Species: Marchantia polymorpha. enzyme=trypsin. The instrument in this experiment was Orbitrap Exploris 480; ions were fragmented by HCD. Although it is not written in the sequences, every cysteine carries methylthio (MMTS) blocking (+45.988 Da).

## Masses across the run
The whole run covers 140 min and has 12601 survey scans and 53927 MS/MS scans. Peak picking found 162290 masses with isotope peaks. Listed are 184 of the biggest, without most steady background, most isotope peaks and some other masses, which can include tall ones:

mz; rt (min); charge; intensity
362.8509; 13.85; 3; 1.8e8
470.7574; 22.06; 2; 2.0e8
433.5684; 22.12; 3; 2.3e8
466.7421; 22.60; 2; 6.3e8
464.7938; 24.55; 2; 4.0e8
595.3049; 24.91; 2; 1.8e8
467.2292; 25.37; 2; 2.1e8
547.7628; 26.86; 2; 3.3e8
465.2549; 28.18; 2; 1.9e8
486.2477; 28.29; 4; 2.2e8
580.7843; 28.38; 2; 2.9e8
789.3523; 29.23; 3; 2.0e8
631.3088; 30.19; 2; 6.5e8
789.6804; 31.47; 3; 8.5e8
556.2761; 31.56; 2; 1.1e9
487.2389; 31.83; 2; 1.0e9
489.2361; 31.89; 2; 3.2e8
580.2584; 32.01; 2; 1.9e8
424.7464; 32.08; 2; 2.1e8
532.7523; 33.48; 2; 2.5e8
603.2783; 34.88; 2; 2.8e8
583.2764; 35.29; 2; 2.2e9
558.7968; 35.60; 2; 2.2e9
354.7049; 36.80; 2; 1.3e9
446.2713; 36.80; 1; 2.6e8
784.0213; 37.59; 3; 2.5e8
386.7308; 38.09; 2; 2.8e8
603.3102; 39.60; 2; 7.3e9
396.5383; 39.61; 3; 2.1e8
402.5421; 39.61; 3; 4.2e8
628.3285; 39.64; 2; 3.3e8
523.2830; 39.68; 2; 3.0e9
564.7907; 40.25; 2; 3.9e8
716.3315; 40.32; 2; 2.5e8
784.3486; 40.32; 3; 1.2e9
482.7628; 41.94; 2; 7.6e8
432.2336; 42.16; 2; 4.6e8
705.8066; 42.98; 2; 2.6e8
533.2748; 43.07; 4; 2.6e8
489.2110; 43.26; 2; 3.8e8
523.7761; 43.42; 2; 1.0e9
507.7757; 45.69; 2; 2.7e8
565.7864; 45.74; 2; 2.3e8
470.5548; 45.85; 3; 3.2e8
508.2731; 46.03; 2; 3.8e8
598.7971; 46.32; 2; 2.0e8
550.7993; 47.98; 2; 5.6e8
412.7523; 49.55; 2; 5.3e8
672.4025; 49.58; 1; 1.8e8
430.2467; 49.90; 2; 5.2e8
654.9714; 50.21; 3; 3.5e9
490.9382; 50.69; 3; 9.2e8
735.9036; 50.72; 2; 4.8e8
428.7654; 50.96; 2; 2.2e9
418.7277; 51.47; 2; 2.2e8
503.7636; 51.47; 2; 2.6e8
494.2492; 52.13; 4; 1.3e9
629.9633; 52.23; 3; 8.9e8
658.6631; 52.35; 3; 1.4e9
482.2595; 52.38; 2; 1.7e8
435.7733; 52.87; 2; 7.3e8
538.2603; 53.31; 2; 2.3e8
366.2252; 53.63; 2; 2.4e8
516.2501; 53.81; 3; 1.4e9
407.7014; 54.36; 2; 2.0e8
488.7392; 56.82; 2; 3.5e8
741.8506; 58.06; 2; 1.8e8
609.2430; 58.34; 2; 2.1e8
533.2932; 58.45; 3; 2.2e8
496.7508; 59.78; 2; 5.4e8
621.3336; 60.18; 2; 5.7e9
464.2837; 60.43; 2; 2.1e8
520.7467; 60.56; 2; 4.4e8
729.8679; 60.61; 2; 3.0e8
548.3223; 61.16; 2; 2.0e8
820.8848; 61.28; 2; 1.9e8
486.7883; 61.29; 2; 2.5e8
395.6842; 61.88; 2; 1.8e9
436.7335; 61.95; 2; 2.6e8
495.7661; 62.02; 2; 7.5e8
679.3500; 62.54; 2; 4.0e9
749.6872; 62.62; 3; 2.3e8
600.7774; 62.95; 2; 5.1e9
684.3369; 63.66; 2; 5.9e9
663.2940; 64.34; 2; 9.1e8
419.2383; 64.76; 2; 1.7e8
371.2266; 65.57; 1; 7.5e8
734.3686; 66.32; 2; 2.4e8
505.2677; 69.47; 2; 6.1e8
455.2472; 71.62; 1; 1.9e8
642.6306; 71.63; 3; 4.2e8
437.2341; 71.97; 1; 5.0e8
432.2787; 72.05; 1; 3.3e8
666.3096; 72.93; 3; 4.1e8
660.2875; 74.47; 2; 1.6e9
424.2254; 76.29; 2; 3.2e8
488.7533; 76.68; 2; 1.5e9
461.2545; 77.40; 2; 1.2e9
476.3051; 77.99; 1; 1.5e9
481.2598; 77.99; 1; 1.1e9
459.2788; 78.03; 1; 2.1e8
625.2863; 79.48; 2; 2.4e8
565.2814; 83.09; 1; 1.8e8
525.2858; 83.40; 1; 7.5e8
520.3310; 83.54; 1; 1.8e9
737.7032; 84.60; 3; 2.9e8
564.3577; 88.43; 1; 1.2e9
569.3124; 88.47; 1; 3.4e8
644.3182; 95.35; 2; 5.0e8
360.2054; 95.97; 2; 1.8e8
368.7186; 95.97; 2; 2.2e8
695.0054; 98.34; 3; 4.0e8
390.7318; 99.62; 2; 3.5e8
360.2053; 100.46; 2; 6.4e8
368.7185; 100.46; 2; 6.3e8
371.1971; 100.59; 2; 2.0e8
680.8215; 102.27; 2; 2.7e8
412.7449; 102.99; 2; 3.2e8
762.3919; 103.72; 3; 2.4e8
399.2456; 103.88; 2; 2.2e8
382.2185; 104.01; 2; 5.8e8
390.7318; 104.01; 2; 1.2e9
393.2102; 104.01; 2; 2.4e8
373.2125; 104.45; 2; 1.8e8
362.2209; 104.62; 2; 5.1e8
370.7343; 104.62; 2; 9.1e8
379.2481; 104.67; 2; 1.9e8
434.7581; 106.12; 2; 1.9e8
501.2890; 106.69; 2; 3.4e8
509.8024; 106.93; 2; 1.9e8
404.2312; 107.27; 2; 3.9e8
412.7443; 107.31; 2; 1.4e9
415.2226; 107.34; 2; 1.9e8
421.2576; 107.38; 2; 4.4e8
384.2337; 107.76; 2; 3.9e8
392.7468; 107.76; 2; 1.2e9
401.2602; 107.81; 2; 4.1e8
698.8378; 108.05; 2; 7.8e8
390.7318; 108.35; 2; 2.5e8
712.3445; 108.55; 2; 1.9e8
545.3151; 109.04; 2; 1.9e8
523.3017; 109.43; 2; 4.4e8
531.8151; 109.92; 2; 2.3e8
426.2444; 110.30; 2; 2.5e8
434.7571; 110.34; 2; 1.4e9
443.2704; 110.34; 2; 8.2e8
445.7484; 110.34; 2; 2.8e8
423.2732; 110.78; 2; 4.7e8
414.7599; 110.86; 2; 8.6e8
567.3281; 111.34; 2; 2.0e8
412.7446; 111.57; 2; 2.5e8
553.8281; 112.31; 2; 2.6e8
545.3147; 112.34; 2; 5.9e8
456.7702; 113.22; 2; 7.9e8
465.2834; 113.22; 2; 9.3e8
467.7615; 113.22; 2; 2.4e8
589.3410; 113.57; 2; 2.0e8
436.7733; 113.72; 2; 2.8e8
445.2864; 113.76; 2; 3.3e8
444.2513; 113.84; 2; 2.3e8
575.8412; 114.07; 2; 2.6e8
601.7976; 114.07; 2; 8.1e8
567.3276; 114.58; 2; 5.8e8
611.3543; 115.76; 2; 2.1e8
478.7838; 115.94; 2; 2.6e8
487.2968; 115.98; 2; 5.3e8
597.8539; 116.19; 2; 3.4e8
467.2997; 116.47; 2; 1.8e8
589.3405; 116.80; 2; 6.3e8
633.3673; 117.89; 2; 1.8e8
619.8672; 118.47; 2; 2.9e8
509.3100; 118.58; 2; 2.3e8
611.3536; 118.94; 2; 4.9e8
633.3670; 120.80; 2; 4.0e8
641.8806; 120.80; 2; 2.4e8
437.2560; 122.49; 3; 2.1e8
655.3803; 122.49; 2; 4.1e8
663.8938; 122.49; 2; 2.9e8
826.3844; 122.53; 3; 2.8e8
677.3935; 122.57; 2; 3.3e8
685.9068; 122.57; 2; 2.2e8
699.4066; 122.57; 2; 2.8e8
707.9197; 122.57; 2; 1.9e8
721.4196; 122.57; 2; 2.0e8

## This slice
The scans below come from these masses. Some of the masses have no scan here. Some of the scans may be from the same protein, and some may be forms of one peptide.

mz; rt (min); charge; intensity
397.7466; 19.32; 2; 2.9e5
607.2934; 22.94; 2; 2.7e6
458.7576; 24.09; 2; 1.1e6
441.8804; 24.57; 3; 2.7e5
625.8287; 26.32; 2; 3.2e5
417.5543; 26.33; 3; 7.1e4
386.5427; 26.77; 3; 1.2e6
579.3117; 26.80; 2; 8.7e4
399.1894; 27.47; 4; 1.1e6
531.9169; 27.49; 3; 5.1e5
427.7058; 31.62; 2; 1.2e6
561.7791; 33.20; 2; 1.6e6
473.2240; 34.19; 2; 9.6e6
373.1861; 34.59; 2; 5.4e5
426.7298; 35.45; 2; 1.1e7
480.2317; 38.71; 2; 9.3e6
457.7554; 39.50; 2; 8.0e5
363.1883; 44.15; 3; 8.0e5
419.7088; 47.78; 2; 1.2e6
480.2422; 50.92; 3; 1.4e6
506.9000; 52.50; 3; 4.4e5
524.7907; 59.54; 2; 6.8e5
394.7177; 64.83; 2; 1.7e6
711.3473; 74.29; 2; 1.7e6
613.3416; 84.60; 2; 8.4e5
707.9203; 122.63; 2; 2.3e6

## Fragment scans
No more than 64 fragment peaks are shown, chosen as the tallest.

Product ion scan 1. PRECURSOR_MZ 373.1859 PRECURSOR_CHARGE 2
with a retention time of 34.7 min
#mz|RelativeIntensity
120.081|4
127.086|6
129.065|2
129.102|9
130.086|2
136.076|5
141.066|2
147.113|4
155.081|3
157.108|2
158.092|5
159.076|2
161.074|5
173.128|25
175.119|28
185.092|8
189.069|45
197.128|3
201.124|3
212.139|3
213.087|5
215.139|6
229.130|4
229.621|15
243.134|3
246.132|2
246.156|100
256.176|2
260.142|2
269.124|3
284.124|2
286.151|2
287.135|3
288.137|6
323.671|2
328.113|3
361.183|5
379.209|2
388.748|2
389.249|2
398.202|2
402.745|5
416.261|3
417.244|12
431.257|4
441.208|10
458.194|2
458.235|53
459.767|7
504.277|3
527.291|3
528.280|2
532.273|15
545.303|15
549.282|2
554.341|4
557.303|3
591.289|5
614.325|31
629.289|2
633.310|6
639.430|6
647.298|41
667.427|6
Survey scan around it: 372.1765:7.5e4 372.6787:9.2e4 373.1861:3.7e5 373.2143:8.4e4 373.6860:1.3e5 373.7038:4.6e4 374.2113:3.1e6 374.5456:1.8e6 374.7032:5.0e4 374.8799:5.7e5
Putative peptide: MGVPDAR (99%)
Source protein: P-type Ca(2+) transporter (AXG93_2139s1060, A0A176WLQ4)
Fragment matches: y1-H2O 157.11; y1-NH3 158.09; a2 161.07; y1 175.12; internal-PD-CO 185.09; b2 189.07; internal-VP 197.13; internal-PD 213.09; y2-NH3 229.13; y4++ 229.62; y2 246.16; a3 260.14; internal-PDA 284.12; b3 288.14; y3 361.18; y4-NH3 441.21; y4 458.24; y5 557.30; y6 614.33

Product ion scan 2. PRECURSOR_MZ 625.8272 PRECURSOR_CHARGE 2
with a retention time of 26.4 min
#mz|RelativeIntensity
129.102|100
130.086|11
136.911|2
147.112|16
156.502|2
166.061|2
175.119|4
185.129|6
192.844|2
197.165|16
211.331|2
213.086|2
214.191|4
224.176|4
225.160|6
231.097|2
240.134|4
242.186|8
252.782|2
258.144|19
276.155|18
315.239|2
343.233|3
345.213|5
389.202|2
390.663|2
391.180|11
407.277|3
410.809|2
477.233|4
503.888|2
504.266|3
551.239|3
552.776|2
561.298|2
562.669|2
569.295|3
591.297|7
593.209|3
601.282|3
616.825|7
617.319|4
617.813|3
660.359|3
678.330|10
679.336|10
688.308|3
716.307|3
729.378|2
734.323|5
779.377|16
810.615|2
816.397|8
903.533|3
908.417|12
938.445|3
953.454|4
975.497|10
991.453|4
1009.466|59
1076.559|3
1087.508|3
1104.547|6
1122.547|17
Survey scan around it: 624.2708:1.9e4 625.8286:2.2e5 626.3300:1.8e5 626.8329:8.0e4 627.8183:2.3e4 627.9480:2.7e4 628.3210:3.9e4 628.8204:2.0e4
Putative peptide: KITETSSLDEK (99%)
Source protein: Small ribosomal subunit protein uS14c (rps14, P06370)
Fragment matches: y1-H2O 129.10; y1-NH3 130.09; y1 147.11; internal-TE-H2O 213.09; a2 214.19; b2-H2O 224.18; b2-NH3 225.16; internal-TE 231.10; b2 242.19; y2-H2O 258.14; y2 276.16; a3 315.24; b3 343.23; internal-TSSL 389.20; y3 391.18; y4 504.27; b10++ 552.78; y5 591.30; prec-H2O++ 616.83; prec-NH3++ 617.32; b6 660.36; y6 678.33; b7-H2O 729.38; y7 779.38; y8 908.42; b9 975.50; y9-H2O 991.45; y9 1009.47; b10-NH3 1087.51; b10 1104.55; y10 1122.55

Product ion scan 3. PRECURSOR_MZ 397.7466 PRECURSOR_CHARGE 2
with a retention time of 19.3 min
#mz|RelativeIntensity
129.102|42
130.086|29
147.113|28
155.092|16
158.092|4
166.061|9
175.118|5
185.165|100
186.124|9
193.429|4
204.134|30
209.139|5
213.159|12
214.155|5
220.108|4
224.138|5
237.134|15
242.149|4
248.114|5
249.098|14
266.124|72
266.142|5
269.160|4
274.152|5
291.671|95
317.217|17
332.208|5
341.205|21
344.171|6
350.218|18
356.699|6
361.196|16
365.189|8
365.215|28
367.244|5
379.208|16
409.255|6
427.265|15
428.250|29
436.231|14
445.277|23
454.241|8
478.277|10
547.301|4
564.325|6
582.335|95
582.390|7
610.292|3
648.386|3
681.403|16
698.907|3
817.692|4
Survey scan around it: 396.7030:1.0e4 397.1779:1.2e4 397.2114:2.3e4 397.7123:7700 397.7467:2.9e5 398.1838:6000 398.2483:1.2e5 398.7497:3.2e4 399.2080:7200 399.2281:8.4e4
Putative peptide: LVHQLGK (99%)
Source protein: phosphoenolpyruvate carboxylase (AXG93_2442s1010, A0A176VE82)
Fragment matches: y1-H2O 129.10; y1-NH3 130.09; y1 147.11; a2 185.17; y2-H2O 186.12; y2 204.13; internal-VH-CO 209.14; b2 213.16; internal-QL-CO 214.16; internal-VH 237.13; internal-QL 242.15; internal-HQ 266.12; y5++ 291.67; y3 317.22; b3-H2O 332.21; y6++ 341.21; b3 350.22; internal-HQL 379.21; y4-H2O 427.27; y4-NH3 428.25; internal-HQLG 436.23; y4 445.28; b4 478.28; y5 582.34; b6 648.39; y6 681.40

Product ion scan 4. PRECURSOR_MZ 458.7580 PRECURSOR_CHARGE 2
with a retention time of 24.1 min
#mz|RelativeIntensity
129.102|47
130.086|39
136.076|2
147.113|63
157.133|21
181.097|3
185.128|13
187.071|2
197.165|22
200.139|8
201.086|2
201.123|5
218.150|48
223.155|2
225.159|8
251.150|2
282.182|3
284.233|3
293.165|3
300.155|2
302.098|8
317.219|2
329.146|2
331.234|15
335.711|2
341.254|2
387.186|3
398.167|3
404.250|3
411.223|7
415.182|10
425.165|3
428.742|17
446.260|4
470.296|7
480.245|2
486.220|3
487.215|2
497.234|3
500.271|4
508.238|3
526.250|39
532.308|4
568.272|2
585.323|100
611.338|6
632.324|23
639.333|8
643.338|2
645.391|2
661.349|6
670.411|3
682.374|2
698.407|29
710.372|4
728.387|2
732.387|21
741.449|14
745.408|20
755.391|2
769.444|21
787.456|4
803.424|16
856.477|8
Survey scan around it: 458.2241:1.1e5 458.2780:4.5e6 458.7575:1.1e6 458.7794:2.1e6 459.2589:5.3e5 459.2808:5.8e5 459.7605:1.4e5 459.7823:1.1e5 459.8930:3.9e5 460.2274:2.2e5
Putative peptide: LAAEQSVAK (99%)
Source protein: UDENN domain-containing protein (AXG93_223s1180, A0A176W741)
Fragment matches: y1-H2O 129.10; y1-NH3 130.09; y1 147.11; a2 157.13; b2 185.13; y2-H2O 200.14; y2-NH3 201.12; y2 218.15; y3 317.22; internal-AEQ 329.15; y4 404.25; y5 532.31; y6-H2O 643.34; y6 661.35; y7 732.39; y8 803.42

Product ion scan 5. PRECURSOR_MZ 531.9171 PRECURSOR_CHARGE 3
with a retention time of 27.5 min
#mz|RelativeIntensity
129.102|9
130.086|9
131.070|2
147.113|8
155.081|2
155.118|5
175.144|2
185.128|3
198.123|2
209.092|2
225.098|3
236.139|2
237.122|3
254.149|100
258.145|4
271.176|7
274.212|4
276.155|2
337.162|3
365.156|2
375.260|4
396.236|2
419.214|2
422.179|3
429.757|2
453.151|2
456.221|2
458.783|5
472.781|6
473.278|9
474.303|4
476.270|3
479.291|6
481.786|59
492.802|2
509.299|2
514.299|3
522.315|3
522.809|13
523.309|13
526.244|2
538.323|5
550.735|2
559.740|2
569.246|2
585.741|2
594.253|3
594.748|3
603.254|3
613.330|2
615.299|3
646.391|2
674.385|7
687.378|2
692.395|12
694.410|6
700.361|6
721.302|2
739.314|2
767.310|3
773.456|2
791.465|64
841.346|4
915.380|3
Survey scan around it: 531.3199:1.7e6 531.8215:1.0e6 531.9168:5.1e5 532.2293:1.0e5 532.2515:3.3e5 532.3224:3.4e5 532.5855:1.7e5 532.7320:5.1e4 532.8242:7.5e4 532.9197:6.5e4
Putative peptide: (ac)-ANHGFTSHSHSLEK (90%)
Source protein: phosphoenolpyruvate carboxylase (AXG93_2442s1010, A0A176VE82)
Fragment matches: y1-H2O 129.10; y1-NH3 130.09; y1 147.11; y2-H2O 258.15; y2 276.16; a3 337.16; b3 365.16; y7++ 419.21; b4 422.18; y12+++ 456.22; y4 476.27; prec-NH3+++ 526.24; b10-H2O++ 550.74; b10++ 559.74; b5 569.25; b11-H2O++ 594.25; b11-NH3++ 594.75; b11++ 603.25; y5 613.33; y11++ 615.30; y6 700.36; b7-H2O 739.31

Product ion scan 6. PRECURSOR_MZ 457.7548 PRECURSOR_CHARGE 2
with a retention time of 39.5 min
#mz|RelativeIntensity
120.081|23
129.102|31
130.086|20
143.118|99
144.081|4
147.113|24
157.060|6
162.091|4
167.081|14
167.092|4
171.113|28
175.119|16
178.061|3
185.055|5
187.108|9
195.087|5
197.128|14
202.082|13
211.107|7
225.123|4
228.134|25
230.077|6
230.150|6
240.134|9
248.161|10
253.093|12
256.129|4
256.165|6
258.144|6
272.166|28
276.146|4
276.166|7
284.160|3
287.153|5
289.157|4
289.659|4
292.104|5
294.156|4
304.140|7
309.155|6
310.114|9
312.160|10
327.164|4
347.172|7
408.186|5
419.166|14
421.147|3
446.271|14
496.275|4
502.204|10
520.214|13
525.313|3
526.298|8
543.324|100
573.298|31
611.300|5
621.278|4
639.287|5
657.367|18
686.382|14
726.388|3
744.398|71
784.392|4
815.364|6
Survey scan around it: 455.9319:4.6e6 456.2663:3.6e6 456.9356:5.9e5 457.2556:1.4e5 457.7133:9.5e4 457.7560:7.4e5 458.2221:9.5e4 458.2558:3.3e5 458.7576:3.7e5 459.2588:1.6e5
Putative peptide: IGSNPVATR (99%)
Source protein: P-type Ca(2+) transporter (AXG93_2139s1060, A0A176WLQ4)
Fragment matches: a2 143.12; b2 171.11; y1 175.12; internal-PV 197.13; internal-SN 202.08; a3 230.15; b3-H2O 240.13; b3 258.14; y5++ 272.17; y2 276.17; y4 446.27; y5-H2O 525.31; y5-NH3 526.30; y5 543.32; y6 657.37; y7-H2O 726.39; y7 744.40; y8-NH3 784.39

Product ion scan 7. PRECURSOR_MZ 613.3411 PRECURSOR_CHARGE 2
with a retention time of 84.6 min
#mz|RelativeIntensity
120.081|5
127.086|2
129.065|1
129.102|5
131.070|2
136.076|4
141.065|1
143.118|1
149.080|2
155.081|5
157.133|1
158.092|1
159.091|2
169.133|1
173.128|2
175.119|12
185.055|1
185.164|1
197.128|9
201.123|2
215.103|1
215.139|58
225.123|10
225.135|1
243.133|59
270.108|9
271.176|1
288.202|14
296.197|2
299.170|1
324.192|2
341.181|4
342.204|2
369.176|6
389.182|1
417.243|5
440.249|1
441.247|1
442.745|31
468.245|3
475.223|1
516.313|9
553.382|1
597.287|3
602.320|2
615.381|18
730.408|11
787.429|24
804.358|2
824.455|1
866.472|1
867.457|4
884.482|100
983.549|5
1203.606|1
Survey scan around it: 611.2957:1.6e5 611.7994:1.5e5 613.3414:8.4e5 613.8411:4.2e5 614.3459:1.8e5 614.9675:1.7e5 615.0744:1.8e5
Putative peptide: ELVPGDVVELR (99%)
Source protein: P-type Ca(2+) transporter (AXG93_2139s1060, A0A176WLQ4)
Fragment matches: internal-PG-CO 127.09; internal-PG 155.08; y1-NH3 158.09; internal-VP-CO 169.13; y1 175.12; internal-VP 197.13; internal-DV 215.10; a2 215.14; b2-H2O 225.12; b2 243.13; internal-PGD 270.11; y2-NH3 271.18; y2 288.20; b3-H2O 324.19; b3 342.20; internal-VPGD 369.18; y3 417.24; y8++ 442.75; internal-PGDVV 468.25; y4 516.31; internal-PGDVVE 597.29; y5 615.38; y6 730.41; y7 787.43; y8-H2O 866.47; y8-NH3 867.46; y8 884.48; y9 983.55

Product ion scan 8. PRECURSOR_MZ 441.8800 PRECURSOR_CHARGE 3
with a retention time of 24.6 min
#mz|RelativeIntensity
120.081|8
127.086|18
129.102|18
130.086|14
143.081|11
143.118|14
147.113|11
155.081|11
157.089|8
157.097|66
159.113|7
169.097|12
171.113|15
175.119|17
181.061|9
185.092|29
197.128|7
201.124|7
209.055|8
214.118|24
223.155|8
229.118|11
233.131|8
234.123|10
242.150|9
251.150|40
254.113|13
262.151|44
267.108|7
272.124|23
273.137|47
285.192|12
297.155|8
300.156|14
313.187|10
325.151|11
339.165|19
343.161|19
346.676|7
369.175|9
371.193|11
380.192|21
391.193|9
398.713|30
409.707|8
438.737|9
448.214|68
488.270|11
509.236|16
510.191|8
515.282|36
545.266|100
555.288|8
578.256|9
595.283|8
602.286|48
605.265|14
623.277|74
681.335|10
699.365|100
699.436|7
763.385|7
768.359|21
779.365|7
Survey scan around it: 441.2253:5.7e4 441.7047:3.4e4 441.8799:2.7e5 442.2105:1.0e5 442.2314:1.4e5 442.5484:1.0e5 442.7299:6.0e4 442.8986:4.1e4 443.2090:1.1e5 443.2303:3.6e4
Putative peptide: LHEENVGPGESR (99%)
Source protein: C3H1-type domain-containing protein (Mp_1g09040, A0AAF6AN51)
Fragment matches: internal-GP-CO 127.09; internal-VG-CO 129.10; internal-GP 155.08; internal-VG 157.10; y1 175.12; internal-NV 214.12; a2 223.16; b2 251.15; y2 262.15; internal-HE 267.11; y5++ 273.14; internal-ENV-H2O 325.15; internal-ENV 343.16; b3 380.19; y3 391.19; y4 448.21; b4 509.24; internal-HEEN 510.19; y5 545.27; a5 595.28; y6 602.29; b5-H2O 605.27; b5 623.28; b7 779.37

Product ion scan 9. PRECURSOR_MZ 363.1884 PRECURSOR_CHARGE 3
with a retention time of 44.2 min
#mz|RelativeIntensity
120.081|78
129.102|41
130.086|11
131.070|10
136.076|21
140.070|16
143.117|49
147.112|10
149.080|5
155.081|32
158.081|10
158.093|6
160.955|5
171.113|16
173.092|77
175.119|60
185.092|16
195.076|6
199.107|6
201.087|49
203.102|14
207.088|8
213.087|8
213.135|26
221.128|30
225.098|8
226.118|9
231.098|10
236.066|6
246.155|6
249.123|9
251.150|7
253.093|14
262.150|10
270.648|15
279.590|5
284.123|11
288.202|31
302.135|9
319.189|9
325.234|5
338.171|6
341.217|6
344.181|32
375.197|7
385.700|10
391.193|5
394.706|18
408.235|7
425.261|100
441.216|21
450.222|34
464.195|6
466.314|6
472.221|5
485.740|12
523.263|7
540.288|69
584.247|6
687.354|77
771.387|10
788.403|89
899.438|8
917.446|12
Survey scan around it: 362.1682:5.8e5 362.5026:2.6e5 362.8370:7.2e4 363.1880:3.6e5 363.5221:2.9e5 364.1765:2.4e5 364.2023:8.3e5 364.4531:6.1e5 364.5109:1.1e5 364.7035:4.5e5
Putative peptide: VAETFDHLR (99%)
Source protein: C2 domain-containing protein (AXG93_4368s2450, A0A176VYA7)
Fragment matches: imm F 120.08; a2 143.12; y1-NH3 158.09; b2 171.11; internal-AE-CO 173.09; y1 175.12; internal-AE 201.09; internal-ET-CO 203.10; internal-ET-H2O 213.09; y3++ 213.14; internal-TF-CO 221.13; internal-DH-CO 225.10; internal-ET 231.10; internal-TF 249.12; internal-HL 251.15; internal-DH 253.09; y4++ 270.65; internal-AET-H2O 284.12; y2 288.20; internal-AET 302.14; y5++ 344.18; y6-H2O++ 385.70; y6++ 394.71; y3-NH3 408.24; y3 425.26; y7-H2O++ 450.22; y8-H2O++ 485.74; y4-NH3 523.26; y4 540.29; y5 687.35; y6 788.40; y7-H2O 899.44; y7 917.45

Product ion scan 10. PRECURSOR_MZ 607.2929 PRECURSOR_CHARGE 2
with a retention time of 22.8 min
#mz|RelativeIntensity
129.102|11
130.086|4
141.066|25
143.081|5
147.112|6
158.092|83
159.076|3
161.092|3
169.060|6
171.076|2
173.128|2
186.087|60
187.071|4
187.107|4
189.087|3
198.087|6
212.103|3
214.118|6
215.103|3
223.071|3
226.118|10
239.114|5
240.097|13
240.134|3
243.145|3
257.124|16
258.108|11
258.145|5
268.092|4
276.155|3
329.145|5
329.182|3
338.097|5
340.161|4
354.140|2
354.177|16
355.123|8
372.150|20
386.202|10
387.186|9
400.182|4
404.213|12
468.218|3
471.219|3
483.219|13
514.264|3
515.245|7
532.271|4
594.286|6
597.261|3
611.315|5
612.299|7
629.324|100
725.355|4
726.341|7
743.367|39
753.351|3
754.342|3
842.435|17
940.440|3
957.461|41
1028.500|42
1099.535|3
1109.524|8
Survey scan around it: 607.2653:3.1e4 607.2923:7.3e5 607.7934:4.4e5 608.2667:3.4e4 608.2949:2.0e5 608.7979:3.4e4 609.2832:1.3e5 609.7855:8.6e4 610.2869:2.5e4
Putative peptide: NAADVNPQQEK (99%)
Source protein: Major facilitator superfamily (MFS) profile domain-containing protein (AXG93_3241s1020, A0A176W9Q8)
Fragment matches: y1-H2O 129.10; y1-NH3 130.09; internal-AA 143.08; y1 147.11; a2 158.09; internal-AD-CO 159.08; b2-NH3 169.06; b2 186.09; internal-AD 187.07; internal-DV-CO 187.11; internal-NP 212.10; internal-VN 214.12; internal-DV 215.10; internal-PQ 226.12; b3-H2O 239.11; b3-NH3 240.10; b3 257.12; internal-QE 258.11; y2-H2O 258.15; y2 276.16; internal-DVN 329.15; internal-NPQ 340.16; b4-H2O 354.14; internal-PQQ 354.18; b4-NH3 355.12; b4 372.15; y3-H2O 386.20; y3-NH3 387.19; internal-ADVN 400.18; y3 404.21; internal-NPQQ 468.22; b5 471.22; internal-PQQE 483.22; y4-H2O 514.26; y4-NH3 515.25; y4 532.27; y5-H2O 611.32; y5-NH3 612.30; y5 629.32; y6-H2O 725.36; y6-NH3 726.34; y6 743.37; y7 842.44; y8-NH3 940.44; y8 957.46; y9 1028.50; y10 1099.54

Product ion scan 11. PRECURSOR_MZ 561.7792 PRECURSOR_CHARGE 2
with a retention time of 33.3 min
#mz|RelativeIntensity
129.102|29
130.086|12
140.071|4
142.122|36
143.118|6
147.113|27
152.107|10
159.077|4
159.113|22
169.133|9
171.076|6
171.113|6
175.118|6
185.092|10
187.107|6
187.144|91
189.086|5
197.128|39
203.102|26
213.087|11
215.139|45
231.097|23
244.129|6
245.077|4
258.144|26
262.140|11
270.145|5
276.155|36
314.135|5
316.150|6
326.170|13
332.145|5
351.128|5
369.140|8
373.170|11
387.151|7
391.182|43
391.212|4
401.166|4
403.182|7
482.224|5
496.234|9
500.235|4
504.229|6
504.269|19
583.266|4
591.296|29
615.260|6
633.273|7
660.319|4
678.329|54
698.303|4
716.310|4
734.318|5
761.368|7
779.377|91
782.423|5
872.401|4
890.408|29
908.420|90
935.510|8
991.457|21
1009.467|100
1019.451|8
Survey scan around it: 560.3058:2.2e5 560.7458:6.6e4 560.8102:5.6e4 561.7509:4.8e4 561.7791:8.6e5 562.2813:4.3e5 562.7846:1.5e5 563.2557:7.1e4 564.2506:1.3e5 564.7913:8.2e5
Compared with scan 2, this peptide measures about 128.10 Da lighter. Shared peaks include that scan's y2, y3, y4, y5, y6, y7, y8 and y9. Moved by the same mass: that scan's b3 to 215.14 (b2 here).
Putative peptide: ITETSSLDEK (99%)
Source protein: Small ribosomal subunit protein uS14c (rps14, P06370)
Fragment matches: y1-H2O 129.10; y1-NH3 130.09; y1 147.11; internal-TS-H2O 171.08; a2 187.14; internal-TS 189.09; b2-H2O 197.13; internal-TE-CO 203.10; internal-TE-H2O 213.09; b2 215.14; internal-TE 231.10; internal-DE 245.08; y2-H2O 258.14; y2 276.16; internal-TET-H2O 314.14; internal-SLD 316.15; b3-H2O 326.17; internal-TET 332.15; y3-H2O 373.17; y3 391.18; internal-SSLD 403.18; y9-H2O++ 496.23; y4 504.27; y5 591.30; y6-H2O 660.32; y6 678.33; y7-H2O 761.37; y7 779.38; y8-H2O 890.41; y8 908.42; y9-H2O 991.46; y9 1009.47

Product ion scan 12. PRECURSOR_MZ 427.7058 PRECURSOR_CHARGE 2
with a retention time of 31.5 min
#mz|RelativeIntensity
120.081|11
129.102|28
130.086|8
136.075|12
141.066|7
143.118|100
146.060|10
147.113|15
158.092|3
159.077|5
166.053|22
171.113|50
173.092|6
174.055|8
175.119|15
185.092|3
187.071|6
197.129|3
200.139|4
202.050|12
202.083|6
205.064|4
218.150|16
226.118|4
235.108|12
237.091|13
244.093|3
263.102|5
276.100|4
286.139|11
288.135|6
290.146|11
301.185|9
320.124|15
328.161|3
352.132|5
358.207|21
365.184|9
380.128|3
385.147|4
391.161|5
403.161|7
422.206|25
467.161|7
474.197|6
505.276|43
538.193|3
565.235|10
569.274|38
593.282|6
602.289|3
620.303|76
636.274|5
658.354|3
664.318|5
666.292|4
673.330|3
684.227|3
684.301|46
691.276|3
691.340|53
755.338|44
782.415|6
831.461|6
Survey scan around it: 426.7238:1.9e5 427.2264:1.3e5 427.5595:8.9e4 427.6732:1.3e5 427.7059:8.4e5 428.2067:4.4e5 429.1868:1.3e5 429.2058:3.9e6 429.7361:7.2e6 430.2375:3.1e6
Putative peptide: VADFGMSK (65%); alternatively VADFGM(ox)AK (25%)
Fragment matches, assuming the first: imm F 120.08; y1-H2O 129.10; y1-NH3 130.09; a2 143.12; y1 147.11; internal-AD-CO 159.08; b2 171.11; internal-AD 187.07; internal-DF-CO 235.11; internal-DF 263.10; internal-GMS 276.10; b3 286.14; internal-DFG 320.12; y3 365.18; internal-ADFG 391.16; y4 422.21; y5 569.27; y6-H2O 666.29; y6 684.30; y7 755.34

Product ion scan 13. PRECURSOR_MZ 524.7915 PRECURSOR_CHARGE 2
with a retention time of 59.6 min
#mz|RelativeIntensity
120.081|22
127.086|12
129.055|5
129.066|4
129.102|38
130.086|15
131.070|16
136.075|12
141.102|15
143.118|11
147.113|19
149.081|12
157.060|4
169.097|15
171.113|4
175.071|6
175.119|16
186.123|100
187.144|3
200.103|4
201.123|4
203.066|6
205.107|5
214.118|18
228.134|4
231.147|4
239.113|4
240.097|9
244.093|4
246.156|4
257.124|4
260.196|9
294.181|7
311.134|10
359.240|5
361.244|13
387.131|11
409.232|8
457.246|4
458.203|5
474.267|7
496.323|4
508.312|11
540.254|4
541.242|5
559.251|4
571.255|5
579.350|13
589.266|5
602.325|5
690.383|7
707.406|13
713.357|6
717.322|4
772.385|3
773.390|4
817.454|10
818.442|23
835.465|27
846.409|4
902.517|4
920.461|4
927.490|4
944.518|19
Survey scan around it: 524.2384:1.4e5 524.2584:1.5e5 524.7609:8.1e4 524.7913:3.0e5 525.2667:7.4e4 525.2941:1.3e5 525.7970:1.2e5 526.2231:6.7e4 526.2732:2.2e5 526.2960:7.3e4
Putative peptide: NVQQAFTLK (99%)
Source protein: phosphoenolpyruvate carboxylase (AXG93_2442s1010, A0A176VE82)
Fragment matches: imm F 120.08; y1-H2O 129.10; y1-NH3 130.09; y1 147.11; a2 186.12; internal-QA 200.10; b2 214.12; internal-VQ 228.13; internal-QQ 257.12; y2 260.20; y3 361.24; y7-H2O++ 409.23; y4 508.31; y5 579.35; y6-NH3 690.38; y6 707.41; y7-H2O 817.45; y7-NH3 818.44; y7 835.47

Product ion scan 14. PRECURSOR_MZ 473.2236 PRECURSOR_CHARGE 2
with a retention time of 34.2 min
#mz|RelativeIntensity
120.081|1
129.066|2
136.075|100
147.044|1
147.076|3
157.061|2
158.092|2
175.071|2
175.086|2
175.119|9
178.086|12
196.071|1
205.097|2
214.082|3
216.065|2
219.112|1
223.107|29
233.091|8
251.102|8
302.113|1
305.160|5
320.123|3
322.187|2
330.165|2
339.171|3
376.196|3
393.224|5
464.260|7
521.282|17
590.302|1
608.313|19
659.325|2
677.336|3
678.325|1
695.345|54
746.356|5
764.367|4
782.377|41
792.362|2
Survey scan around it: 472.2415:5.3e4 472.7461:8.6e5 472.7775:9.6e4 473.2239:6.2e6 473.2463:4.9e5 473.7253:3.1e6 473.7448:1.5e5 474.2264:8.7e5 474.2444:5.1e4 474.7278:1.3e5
Putative peptide: YSSSGAAFR (99%)
Source protein: a variant or close relative of ADP/ATP translocase (Mp_5g16750, A0AAF6BJ26)
Fragment matches: imm F 120.08; internal-GA 129.07; imm Y 136.08; internal-SS-CO 147.08; internal-SS-H2O 157.06; y1-NH3 158.09; internal-SS 175.07; y1 175.12; internal-AF 219.11; a2 223.11; b2-H2O 233.09; b2 251.10; y2-NH3 305.16; b3-H2O 320.12; y2 322.19; y7-H2O++ 339.17; y3-NH3 376.20; y3 393.22; y4 464.26; y5 521.28; y6-H2O 590.30; y6 608.31; y7-H2O 677.34; y7-NH3 678.33; y7 695.35; y8-H2O 764.37; y8 782.38

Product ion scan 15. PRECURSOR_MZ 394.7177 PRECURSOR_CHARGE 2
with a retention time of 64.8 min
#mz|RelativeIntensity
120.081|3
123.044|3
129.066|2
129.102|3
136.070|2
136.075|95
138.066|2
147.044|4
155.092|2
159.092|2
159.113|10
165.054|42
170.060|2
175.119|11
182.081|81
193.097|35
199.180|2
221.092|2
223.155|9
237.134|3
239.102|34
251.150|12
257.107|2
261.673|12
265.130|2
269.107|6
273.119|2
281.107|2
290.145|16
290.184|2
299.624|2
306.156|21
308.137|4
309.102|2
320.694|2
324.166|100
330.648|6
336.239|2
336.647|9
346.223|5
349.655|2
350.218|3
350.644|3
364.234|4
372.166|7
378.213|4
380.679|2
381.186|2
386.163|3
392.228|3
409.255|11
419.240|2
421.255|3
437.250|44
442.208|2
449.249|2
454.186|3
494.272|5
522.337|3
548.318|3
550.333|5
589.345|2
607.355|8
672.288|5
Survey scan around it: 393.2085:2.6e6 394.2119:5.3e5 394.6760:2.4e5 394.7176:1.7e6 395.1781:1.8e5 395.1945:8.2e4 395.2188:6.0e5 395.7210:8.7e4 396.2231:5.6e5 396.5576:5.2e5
Putative peptide: unassigned

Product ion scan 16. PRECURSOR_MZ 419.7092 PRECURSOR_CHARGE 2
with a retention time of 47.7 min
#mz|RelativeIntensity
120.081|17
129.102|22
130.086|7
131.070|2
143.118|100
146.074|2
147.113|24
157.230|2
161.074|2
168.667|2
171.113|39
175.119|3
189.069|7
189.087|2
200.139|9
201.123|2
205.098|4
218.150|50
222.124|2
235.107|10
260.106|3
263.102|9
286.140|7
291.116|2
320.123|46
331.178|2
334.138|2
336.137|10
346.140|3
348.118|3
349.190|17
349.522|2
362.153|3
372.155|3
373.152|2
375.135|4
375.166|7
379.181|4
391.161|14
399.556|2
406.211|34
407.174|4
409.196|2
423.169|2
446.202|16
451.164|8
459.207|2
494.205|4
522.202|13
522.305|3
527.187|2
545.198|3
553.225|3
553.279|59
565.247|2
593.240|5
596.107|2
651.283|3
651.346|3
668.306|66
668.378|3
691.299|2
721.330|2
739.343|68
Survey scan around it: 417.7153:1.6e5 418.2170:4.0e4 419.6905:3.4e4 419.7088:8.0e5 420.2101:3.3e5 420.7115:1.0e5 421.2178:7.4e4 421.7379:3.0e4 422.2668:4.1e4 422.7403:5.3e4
Putative peptide: VADFGMAK (99%)
Source protein: Protein kinase domain-containing protein (Mp_7g09760, A0AAF6BXW0)
Fragment matches: imm F 120.08; y1-H2O 129.10; y1-NH3 130.09; a2 143.12; y1 147.11; internal-GM-CO 161.07; b2 171.11; internal-GM 189.07; y2-H2O 200.14; y2-NH3 201.12; internal-FG 205.10; y2 218.15; internal-DF-CO 235.11; internal-GMA 260.11; internal-DF 263.10; b3 286.14; internal-DFG 320.12; y3-H2O 331.18; internal-ADF 334.14; internal-FGM 336.14; y3 349.19; internal-ADFG 391.16; y4 406.21; internal-FGMA 407.17; internal-DFGM 451.16; y5 553.28; y6-NH3 651.28; y6 668.31; y7-H2O 721.33; y7 739.34

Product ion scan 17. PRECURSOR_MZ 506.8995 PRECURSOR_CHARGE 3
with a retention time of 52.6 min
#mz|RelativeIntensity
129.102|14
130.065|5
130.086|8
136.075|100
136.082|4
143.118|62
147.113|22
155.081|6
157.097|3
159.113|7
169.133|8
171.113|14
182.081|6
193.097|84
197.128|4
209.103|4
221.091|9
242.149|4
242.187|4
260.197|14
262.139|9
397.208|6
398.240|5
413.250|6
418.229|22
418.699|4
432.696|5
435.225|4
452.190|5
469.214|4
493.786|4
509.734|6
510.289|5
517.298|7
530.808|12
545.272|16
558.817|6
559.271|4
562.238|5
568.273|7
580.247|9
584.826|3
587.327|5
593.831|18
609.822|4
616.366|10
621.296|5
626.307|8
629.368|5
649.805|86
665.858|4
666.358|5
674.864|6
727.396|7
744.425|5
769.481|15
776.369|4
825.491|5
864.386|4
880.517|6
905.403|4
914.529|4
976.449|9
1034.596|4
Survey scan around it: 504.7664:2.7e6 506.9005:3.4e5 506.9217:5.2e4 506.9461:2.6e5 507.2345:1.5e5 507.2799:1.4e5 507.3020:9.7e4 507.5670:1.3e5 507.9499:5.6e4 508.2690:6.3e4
Putative peptide: none found

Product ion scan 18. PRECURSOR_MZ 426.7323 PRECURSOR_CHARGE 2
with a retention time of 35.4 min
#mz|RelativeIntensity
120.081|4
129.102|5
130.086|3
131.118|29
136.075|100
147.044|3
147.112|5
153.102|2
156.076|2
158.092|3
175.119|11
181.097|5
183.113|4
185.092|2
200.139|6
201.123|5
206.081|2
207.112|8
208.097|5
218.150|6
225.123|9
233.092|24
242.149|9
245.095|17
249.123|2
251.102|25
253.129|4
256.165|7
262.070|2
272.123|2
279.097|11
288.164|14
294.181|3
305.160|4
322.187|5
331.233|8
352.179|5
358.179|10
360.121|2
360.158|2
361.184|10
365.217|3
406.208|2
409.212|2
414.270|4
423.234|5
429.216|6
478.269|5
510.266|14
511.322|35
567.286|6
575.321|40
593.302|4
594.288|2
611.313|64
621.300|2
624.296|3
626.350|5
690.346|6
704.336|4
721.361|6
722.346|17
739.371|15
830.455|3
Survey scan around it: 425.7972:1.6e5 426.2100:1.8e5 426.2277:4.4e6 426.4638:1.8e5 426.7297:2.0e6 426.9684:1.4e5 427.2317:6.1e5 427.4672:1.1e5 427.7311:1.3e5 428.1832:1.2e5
Putative peptide: LQTSTFR (98%)
Source protein: P-type Ca(2+) transporter (AXG93_2139s1060, A0A176WLQ4)
Fragment matches: imm F 120.08; y1-NH3 158.09; y1 175.12; b2-NH3 225.12; b2 242.15; y2-NH3 305.16; y2 322.19; y6-H2O++ 361.18; y3-NH3 406.21; y3 423.23; y4 510.27; y5-H2O 593.30; y5-NH3 594.29; y5 611.31; y6-H2O 721.36; y6-NH3 722.35; y6 739.37

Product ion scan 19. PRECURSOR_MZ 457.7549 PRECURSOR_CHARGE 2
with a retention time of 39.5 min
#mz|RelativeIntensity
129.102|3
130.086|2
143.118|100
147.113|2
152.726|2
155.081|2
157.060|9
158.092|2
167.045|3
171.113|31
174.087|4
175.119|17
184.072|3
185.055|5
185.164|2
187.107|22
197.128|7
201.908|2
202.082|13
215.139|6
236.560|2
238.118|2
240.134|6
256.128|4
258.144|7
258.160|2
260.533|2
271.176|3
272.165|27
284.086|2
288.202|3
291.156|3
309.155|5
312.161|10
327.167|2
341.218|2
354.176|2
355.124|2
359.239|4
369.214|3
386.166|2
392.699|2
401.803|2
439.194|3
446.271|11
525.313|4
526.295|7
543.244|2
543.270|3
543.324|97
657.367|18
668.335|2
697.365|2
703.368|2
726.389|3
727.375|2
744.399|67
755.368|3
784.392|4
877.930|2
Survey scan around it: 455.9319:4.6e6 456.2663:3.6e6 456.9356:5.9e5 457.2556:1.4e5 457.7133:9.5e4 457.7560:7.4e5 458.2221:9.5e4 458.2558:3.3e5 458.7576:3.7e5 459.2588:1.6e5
Same precursor as scan 6 and at about the same time. Shared peaks include that scan's b2, b3, y1, y4, y5, y5++, y6 and y7.
Putative peptide: IGSNPVATR (99%)
Source protein: P-type Ca(2+) transporter (AXG93_2139s1060, A0A176WLQ4)
Fragment matches: a2 143.12; y1-NH3 158.09; b2 171.11; internal-SN-CO 174.09; y1 175.12; internal-SN-H2O 184.07; internal-PV 197.13; internal-SN 202.08; b3-H2O 240.13; b3 258.14; y5++ 272.17; b4-H2O 354.18; internal-PVAT 369.21; y8-NH3++ 392.70; y4 446.27; y5-H2O 525.31; y5-NH3 526.30; y5 543.32; y6 657.37; y7-H2O 726.39; y7-NH3 727.38; y7 744.40; y8-NH3 784.39

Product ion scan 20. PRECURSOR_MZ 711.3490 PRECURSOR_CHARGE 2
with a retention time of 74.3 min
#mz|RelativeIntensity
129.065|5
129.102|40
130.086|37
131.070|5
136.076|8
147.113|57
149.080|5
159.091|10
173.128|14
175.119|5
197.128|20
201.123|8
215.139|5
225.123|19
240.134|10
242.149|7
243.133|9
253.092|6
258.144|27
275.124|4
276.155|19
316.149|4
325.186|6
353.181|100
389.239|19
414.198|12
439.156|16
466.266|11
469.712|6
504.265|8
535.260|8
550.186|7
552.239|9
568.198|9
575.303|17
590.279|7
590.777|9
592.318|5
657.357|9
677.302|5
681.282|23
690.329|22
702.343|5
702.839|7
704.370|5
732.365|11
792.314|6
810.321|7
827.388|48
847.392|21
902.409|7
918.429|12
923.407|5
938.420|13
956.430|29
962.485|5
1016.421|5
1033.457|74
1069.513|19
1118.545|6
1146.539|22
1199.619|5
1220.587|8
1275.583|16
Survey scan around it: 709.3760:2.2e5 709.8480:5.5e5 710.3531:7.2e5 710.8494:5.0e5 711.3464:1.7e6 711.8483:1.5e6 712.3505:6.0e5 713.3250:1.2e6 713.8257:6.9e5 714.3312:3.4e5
Putative peptide: (pyro)-QLQLEHDADLEK (99%)
Source protein: CNNM transmembrane domain-containing protein (AXG93_1406s1080, A0A176W2T7)
Fragment matches: y1-H2O 129.10; y1-NH3 130.09; y1 147.11; a2 197.13; internal-LE-CO 215.14; b2 225.12; internal-LQ 242.15; internal-LE 243.13; internal-HD 253.09; y2-H2O 258.14; y2 276.16; a3 325.19; b3 353.18; y3 389.24; y7++ 414.20; internal-HDAD 439.16; b4 466.27; y8-H2O++ 469.71; y4 504.27; y9++ 535.26; y5 575.30; y10-H2O++ 590.28; y10-NH3++ 590.78; y6 690.33; prec-H2O++ 702.34; prec-NH3++ 702.84; a6 704.37; b6 732.37; y7 827.39; b7 847.39; b8 918.43; y8-H2O 938.42; y8 956.43; b9-NH3 1016.42; b9 1033.46; y9 1069.51; a10 1118.55; b10 1146.54; b11 1275.58

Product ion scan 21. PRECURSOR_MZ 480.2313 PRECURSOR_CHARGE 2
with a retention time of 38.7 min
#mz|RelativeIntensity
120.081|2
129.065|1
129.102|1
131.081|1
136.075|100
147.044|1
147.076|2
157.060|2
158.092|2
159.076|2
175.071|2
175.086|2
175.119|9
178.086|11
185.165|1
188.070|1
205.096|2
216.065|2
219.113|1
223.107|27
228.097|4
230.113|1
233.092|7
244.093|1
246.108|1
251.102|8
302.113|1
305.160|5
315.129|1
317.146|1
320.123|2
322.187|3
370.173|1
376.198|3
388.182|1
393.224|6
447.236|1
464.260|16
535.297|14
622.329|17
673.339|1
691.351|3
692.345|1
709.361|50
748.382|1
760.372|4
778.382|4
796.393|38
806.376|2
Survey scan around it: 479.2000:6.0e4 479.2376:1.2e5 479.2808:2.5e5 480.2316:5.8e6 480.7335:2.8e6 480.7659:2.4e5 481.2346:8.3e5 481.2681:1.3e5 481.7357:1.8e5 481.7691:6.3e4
Putative peptide: YSSSAAAFR (99%)
Source protein: ADP/ATP translocase (Mp_5g16750, A0AAF6BJ26)
Fragment matches: imm F 120.08; internal-SA-CO 131.08; imm Y 136.08; internal-SS-CO 147.08; internal-SS-H2O 157.06; y1-NH3 158.09; internal-SA 159.08; internal-SS 175.07; y1 175.12; internal-AF 219.11; a2 223.11; internal-SSA-H2O 228.10; internal-SAA 230.11; b2-H2O 233.09; internal-SSA 246.11; b2 251.10; y2-NH3 305.16; internal-SSAA 317.15; b3-H2O 320.12; y2 322.19; y3-NH3 376.20; y3 393.22; y4-NH3 447.24; y4 464.26; y5 535.30; y6 622.33; y7-H2O 691.35; y7 709.36; y8-H2O 778.38; y8 796.39

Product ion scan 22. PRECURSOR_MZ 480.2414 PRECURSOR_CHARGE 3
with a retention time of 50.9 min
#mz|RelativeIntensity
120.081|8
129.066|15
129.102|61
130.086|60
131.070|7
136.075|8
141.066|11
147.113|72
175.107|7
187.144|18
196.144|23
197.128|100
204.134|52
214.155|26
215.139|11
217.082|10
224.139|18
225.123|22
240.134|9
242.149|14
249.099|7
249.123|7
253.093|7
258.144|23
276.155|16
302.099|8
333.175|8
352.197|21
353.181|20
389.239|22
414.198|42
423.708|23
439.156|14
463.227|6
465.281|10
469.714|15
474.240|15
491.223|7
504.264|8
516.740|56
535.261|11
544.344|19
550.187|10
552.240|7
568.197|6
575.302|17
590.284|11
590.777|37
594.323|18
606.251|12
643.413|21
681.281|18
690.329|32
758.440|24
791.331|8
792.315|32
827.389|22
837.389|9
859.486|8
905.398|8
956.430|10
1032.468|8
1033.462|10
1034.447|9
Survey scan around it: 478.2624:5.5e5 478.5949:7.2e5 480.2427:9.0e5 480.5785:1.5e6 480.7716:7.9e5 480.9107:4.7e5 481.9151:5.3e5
Compared with scan 20, the neutral mass is about 17.02 Da heavier. Shared peaks include that scan's y3, y4, y5, y6, y7, y7++, y8 and y9++. Shifted by that mass: that scan's b2 to 242.15.
Putative peptide: QLQLEHDADLEK (99%)
Source protein: CNNM transmembrane domain-containing protein (AXG93_1406s1080, A0A176W2T7)
Fragment matches: y1-H2O 129.10; y1-NH3 130.09; y1 147.11; a2 214.16; b2-H2O 224.14; b2-NH3 225.12; b2 242.15; internal-HD 253.09; y2-H2O 258.14; y2 276.16; internal-DAD 302.10; b3-H2O 352.20; b3-NH3 353.18; y3 389.24; y7++ 414.20; b7-H2O++ 423.71; internal-HDAD 439.16; b4-H2O 465.28; y8-H2O++ 469.71; prec-H2O+++ 474.24; y4 504.26; b9-H2O++ 516.74; y9++ 535.26; y5 575.30; y10-H2O++ 590.28; y10-NH3++ 590.78; b5-H2O 594.32; y6 690.33; y7 827.39; y8 956.43; b9-H2O 1032.47; b9-NH3 1033.46

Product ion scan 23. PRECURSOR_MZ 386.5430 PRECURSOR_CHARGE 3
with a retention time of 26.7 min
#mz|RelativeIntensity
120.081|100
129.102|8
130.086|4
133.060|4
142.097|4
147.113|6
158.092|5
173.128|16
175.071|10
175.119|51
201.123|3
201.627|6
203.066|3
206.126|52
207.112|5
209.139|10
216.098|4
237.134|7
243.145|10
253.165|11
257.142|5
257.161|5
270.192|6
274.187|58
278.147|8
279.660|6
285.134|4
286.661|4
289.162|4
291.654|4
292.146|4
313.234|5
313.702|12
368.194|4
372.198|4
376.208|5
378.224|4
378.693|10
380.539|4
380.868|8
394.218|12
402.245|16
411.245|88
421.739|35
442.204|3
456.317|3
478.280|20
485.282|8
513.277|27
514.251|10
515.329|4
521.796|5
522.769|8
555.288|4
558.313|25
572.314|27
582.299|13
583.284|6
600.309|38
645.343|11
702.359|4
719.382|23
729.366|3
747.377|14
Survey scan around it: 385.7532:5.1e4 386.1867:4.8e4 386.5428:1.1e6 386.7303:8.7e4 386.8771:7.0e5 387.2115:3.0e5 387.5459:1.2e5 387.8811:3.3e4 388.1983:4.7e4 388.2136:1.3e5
Putative peptide: IRDQSFHVR (99%)
Source protein: phosphoenolpyruvate carboxylase (AXG93_2442s1010, A0A176VE82)
Fragment matches: imm F 120.08; y1-NH3 158.09; y1 175.12; y3++ 206.13; internal-HV-CO 209.14; internal-QS 216.10; internal-HV 237.13; b2-NH3 253.17; b4++ 257.14; y2-NH3 257.16; b2 270.19; y2 274.19; y4++ 279.66; internal-FH 285.13; b5-H2O++ 291.65; b5-NH3++ 292.15; b3-NH3 368.19; y6-NH3++ 378.69; prec-H2O+++ 380.54; prec-NH3+++ 380.87; y3-NH3 394.22; y3 411.25; a4 485.28; b4 513.28; y8-NH3++ 514.25; y8++ 522.77; y4 558.31; a5 572.31; b5-H2O 582.30; b5-NH3 583.28; b5 600.31; y5 645.34; a6 719.38; b6-H2O 729.37; b6 747.38

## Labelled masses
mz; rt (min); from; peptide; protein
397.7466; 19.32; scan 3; LVHQLGK; phosphoenolpyruvate carboxylase (A0A176VE82)
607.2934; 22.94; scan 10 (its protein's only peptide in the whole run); NAADVNPQQEK; Major facilitator superfamily (MFS) profile domain-containing protein (A0A176W9Q8) (rests on one peptide)
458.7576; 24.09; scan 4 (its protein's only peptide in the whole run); LAAEQSVAK; UDENN domain-containing protein (A0A176W741) (rests on one peptide)
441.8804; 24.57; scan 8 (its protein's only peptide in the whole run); LHEENVGPGESR; C3H1-type domain-containing protein (A0AAF6AN51) (rests on one peptide)
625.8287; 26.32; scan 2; KITETSSLDEK; rps14
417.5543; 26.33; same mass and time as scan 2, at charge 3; KITETSSLDEK; rps14
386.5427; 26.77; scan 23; IRDQSFHVR; phosphoenolpyruvate carboxylase (A0A176VE82)
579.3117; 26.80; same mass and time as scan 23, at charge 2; IRDQSFHVR; phosphoenolpyruvate carboxylase (A0A176VE82)
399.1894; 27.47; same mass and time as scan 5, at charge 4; (ac)-ANHGFTSHSHSLEK; phosphoenolpyruvate carboxylase (A0A176VE82)
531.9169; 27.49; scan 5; (ac)-ANHGFTSHSHSLEK; phosphoenolpyruvate carboxylase (A0A176VE82)
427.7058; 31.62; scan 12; VADFGMSK (uncertain); -
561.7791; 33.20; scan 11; ITETSSLDEK; rps14
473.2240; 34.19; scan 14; YSSSGAAFR; a variant or close relative of ADP/ATP translocase (A0AAF6BJ26)
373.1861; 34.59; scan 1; MGVPDAR; P-type Ca(2+) transporter (A0A176WLQ4)
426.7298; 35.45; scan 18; LQTSTFR; P-type Ca(2+) transporter (A0A176WLQ4)
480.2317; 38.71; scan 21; YSSSAAAFR; ADP/ATP translocase (A0AAF6BJ26)
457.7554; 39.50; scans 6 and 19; IGSNPVATR; P-type Ca(2+) transporter (A0A176WLQ4)
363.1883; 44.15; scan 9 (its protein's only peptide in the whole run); VAETFDHLR; C2 domain-containing protein (A0A176VYA7) (rests on one peptide)
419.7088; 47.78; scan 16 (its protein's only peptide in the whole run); VADFGMAK; Protein kinase domain-containing protein (A0AAF6BXW0) (rests on one peptide)
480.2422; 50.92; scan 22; QLQLEHDADLEK; CNNM transmembrane domain-containing protein (A0A176W2T7)
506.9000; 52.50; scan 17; unknown; -
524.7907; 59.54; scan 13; NVQQAFTLK; phosphoenolpyruvate carboxylase (A0A176VE82)
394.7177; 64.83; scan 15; unknown; -
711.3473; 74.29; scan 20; (pyro)-QLQLEHDADLEK; CNNM transmembrane domain-containing protein (A0A176W2T7)
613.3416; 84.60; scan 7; ELVPGDVVELR; P-type Ca(2+) transporter (A0A176WLQ4)
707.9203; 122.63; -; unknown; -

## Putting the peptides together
- Scans 1, 6, 7, 18 and 19: 4 peptides of P-type Ca(2+) transporter (AXG93_2139s1060, A0A176WLQ4). These scans cover residues 147-157, 171-177, 380-388 and 455-461 of its 1049 residues.
- Scans 2 and 11: 2 peptides of Small ribosomal subunit protein uS14c (rps14, P06370). These scans cover residues 30-40 of its 100 residues.
- Scans 3, 5, 13 and 23: 4 peptides of phosphoenolpyruvate carboxylase (AXG93_2442s1010, A0A176VE82). These scans cover residues 262-275, 415-421, 1166-1174 and 1176-1184 of its 1279 residues.
- Scans 14 and 21: 2 peptides of ADP/ATP translocase (Mp_5g16750, A0AAF6BJ26) or of its close relatives.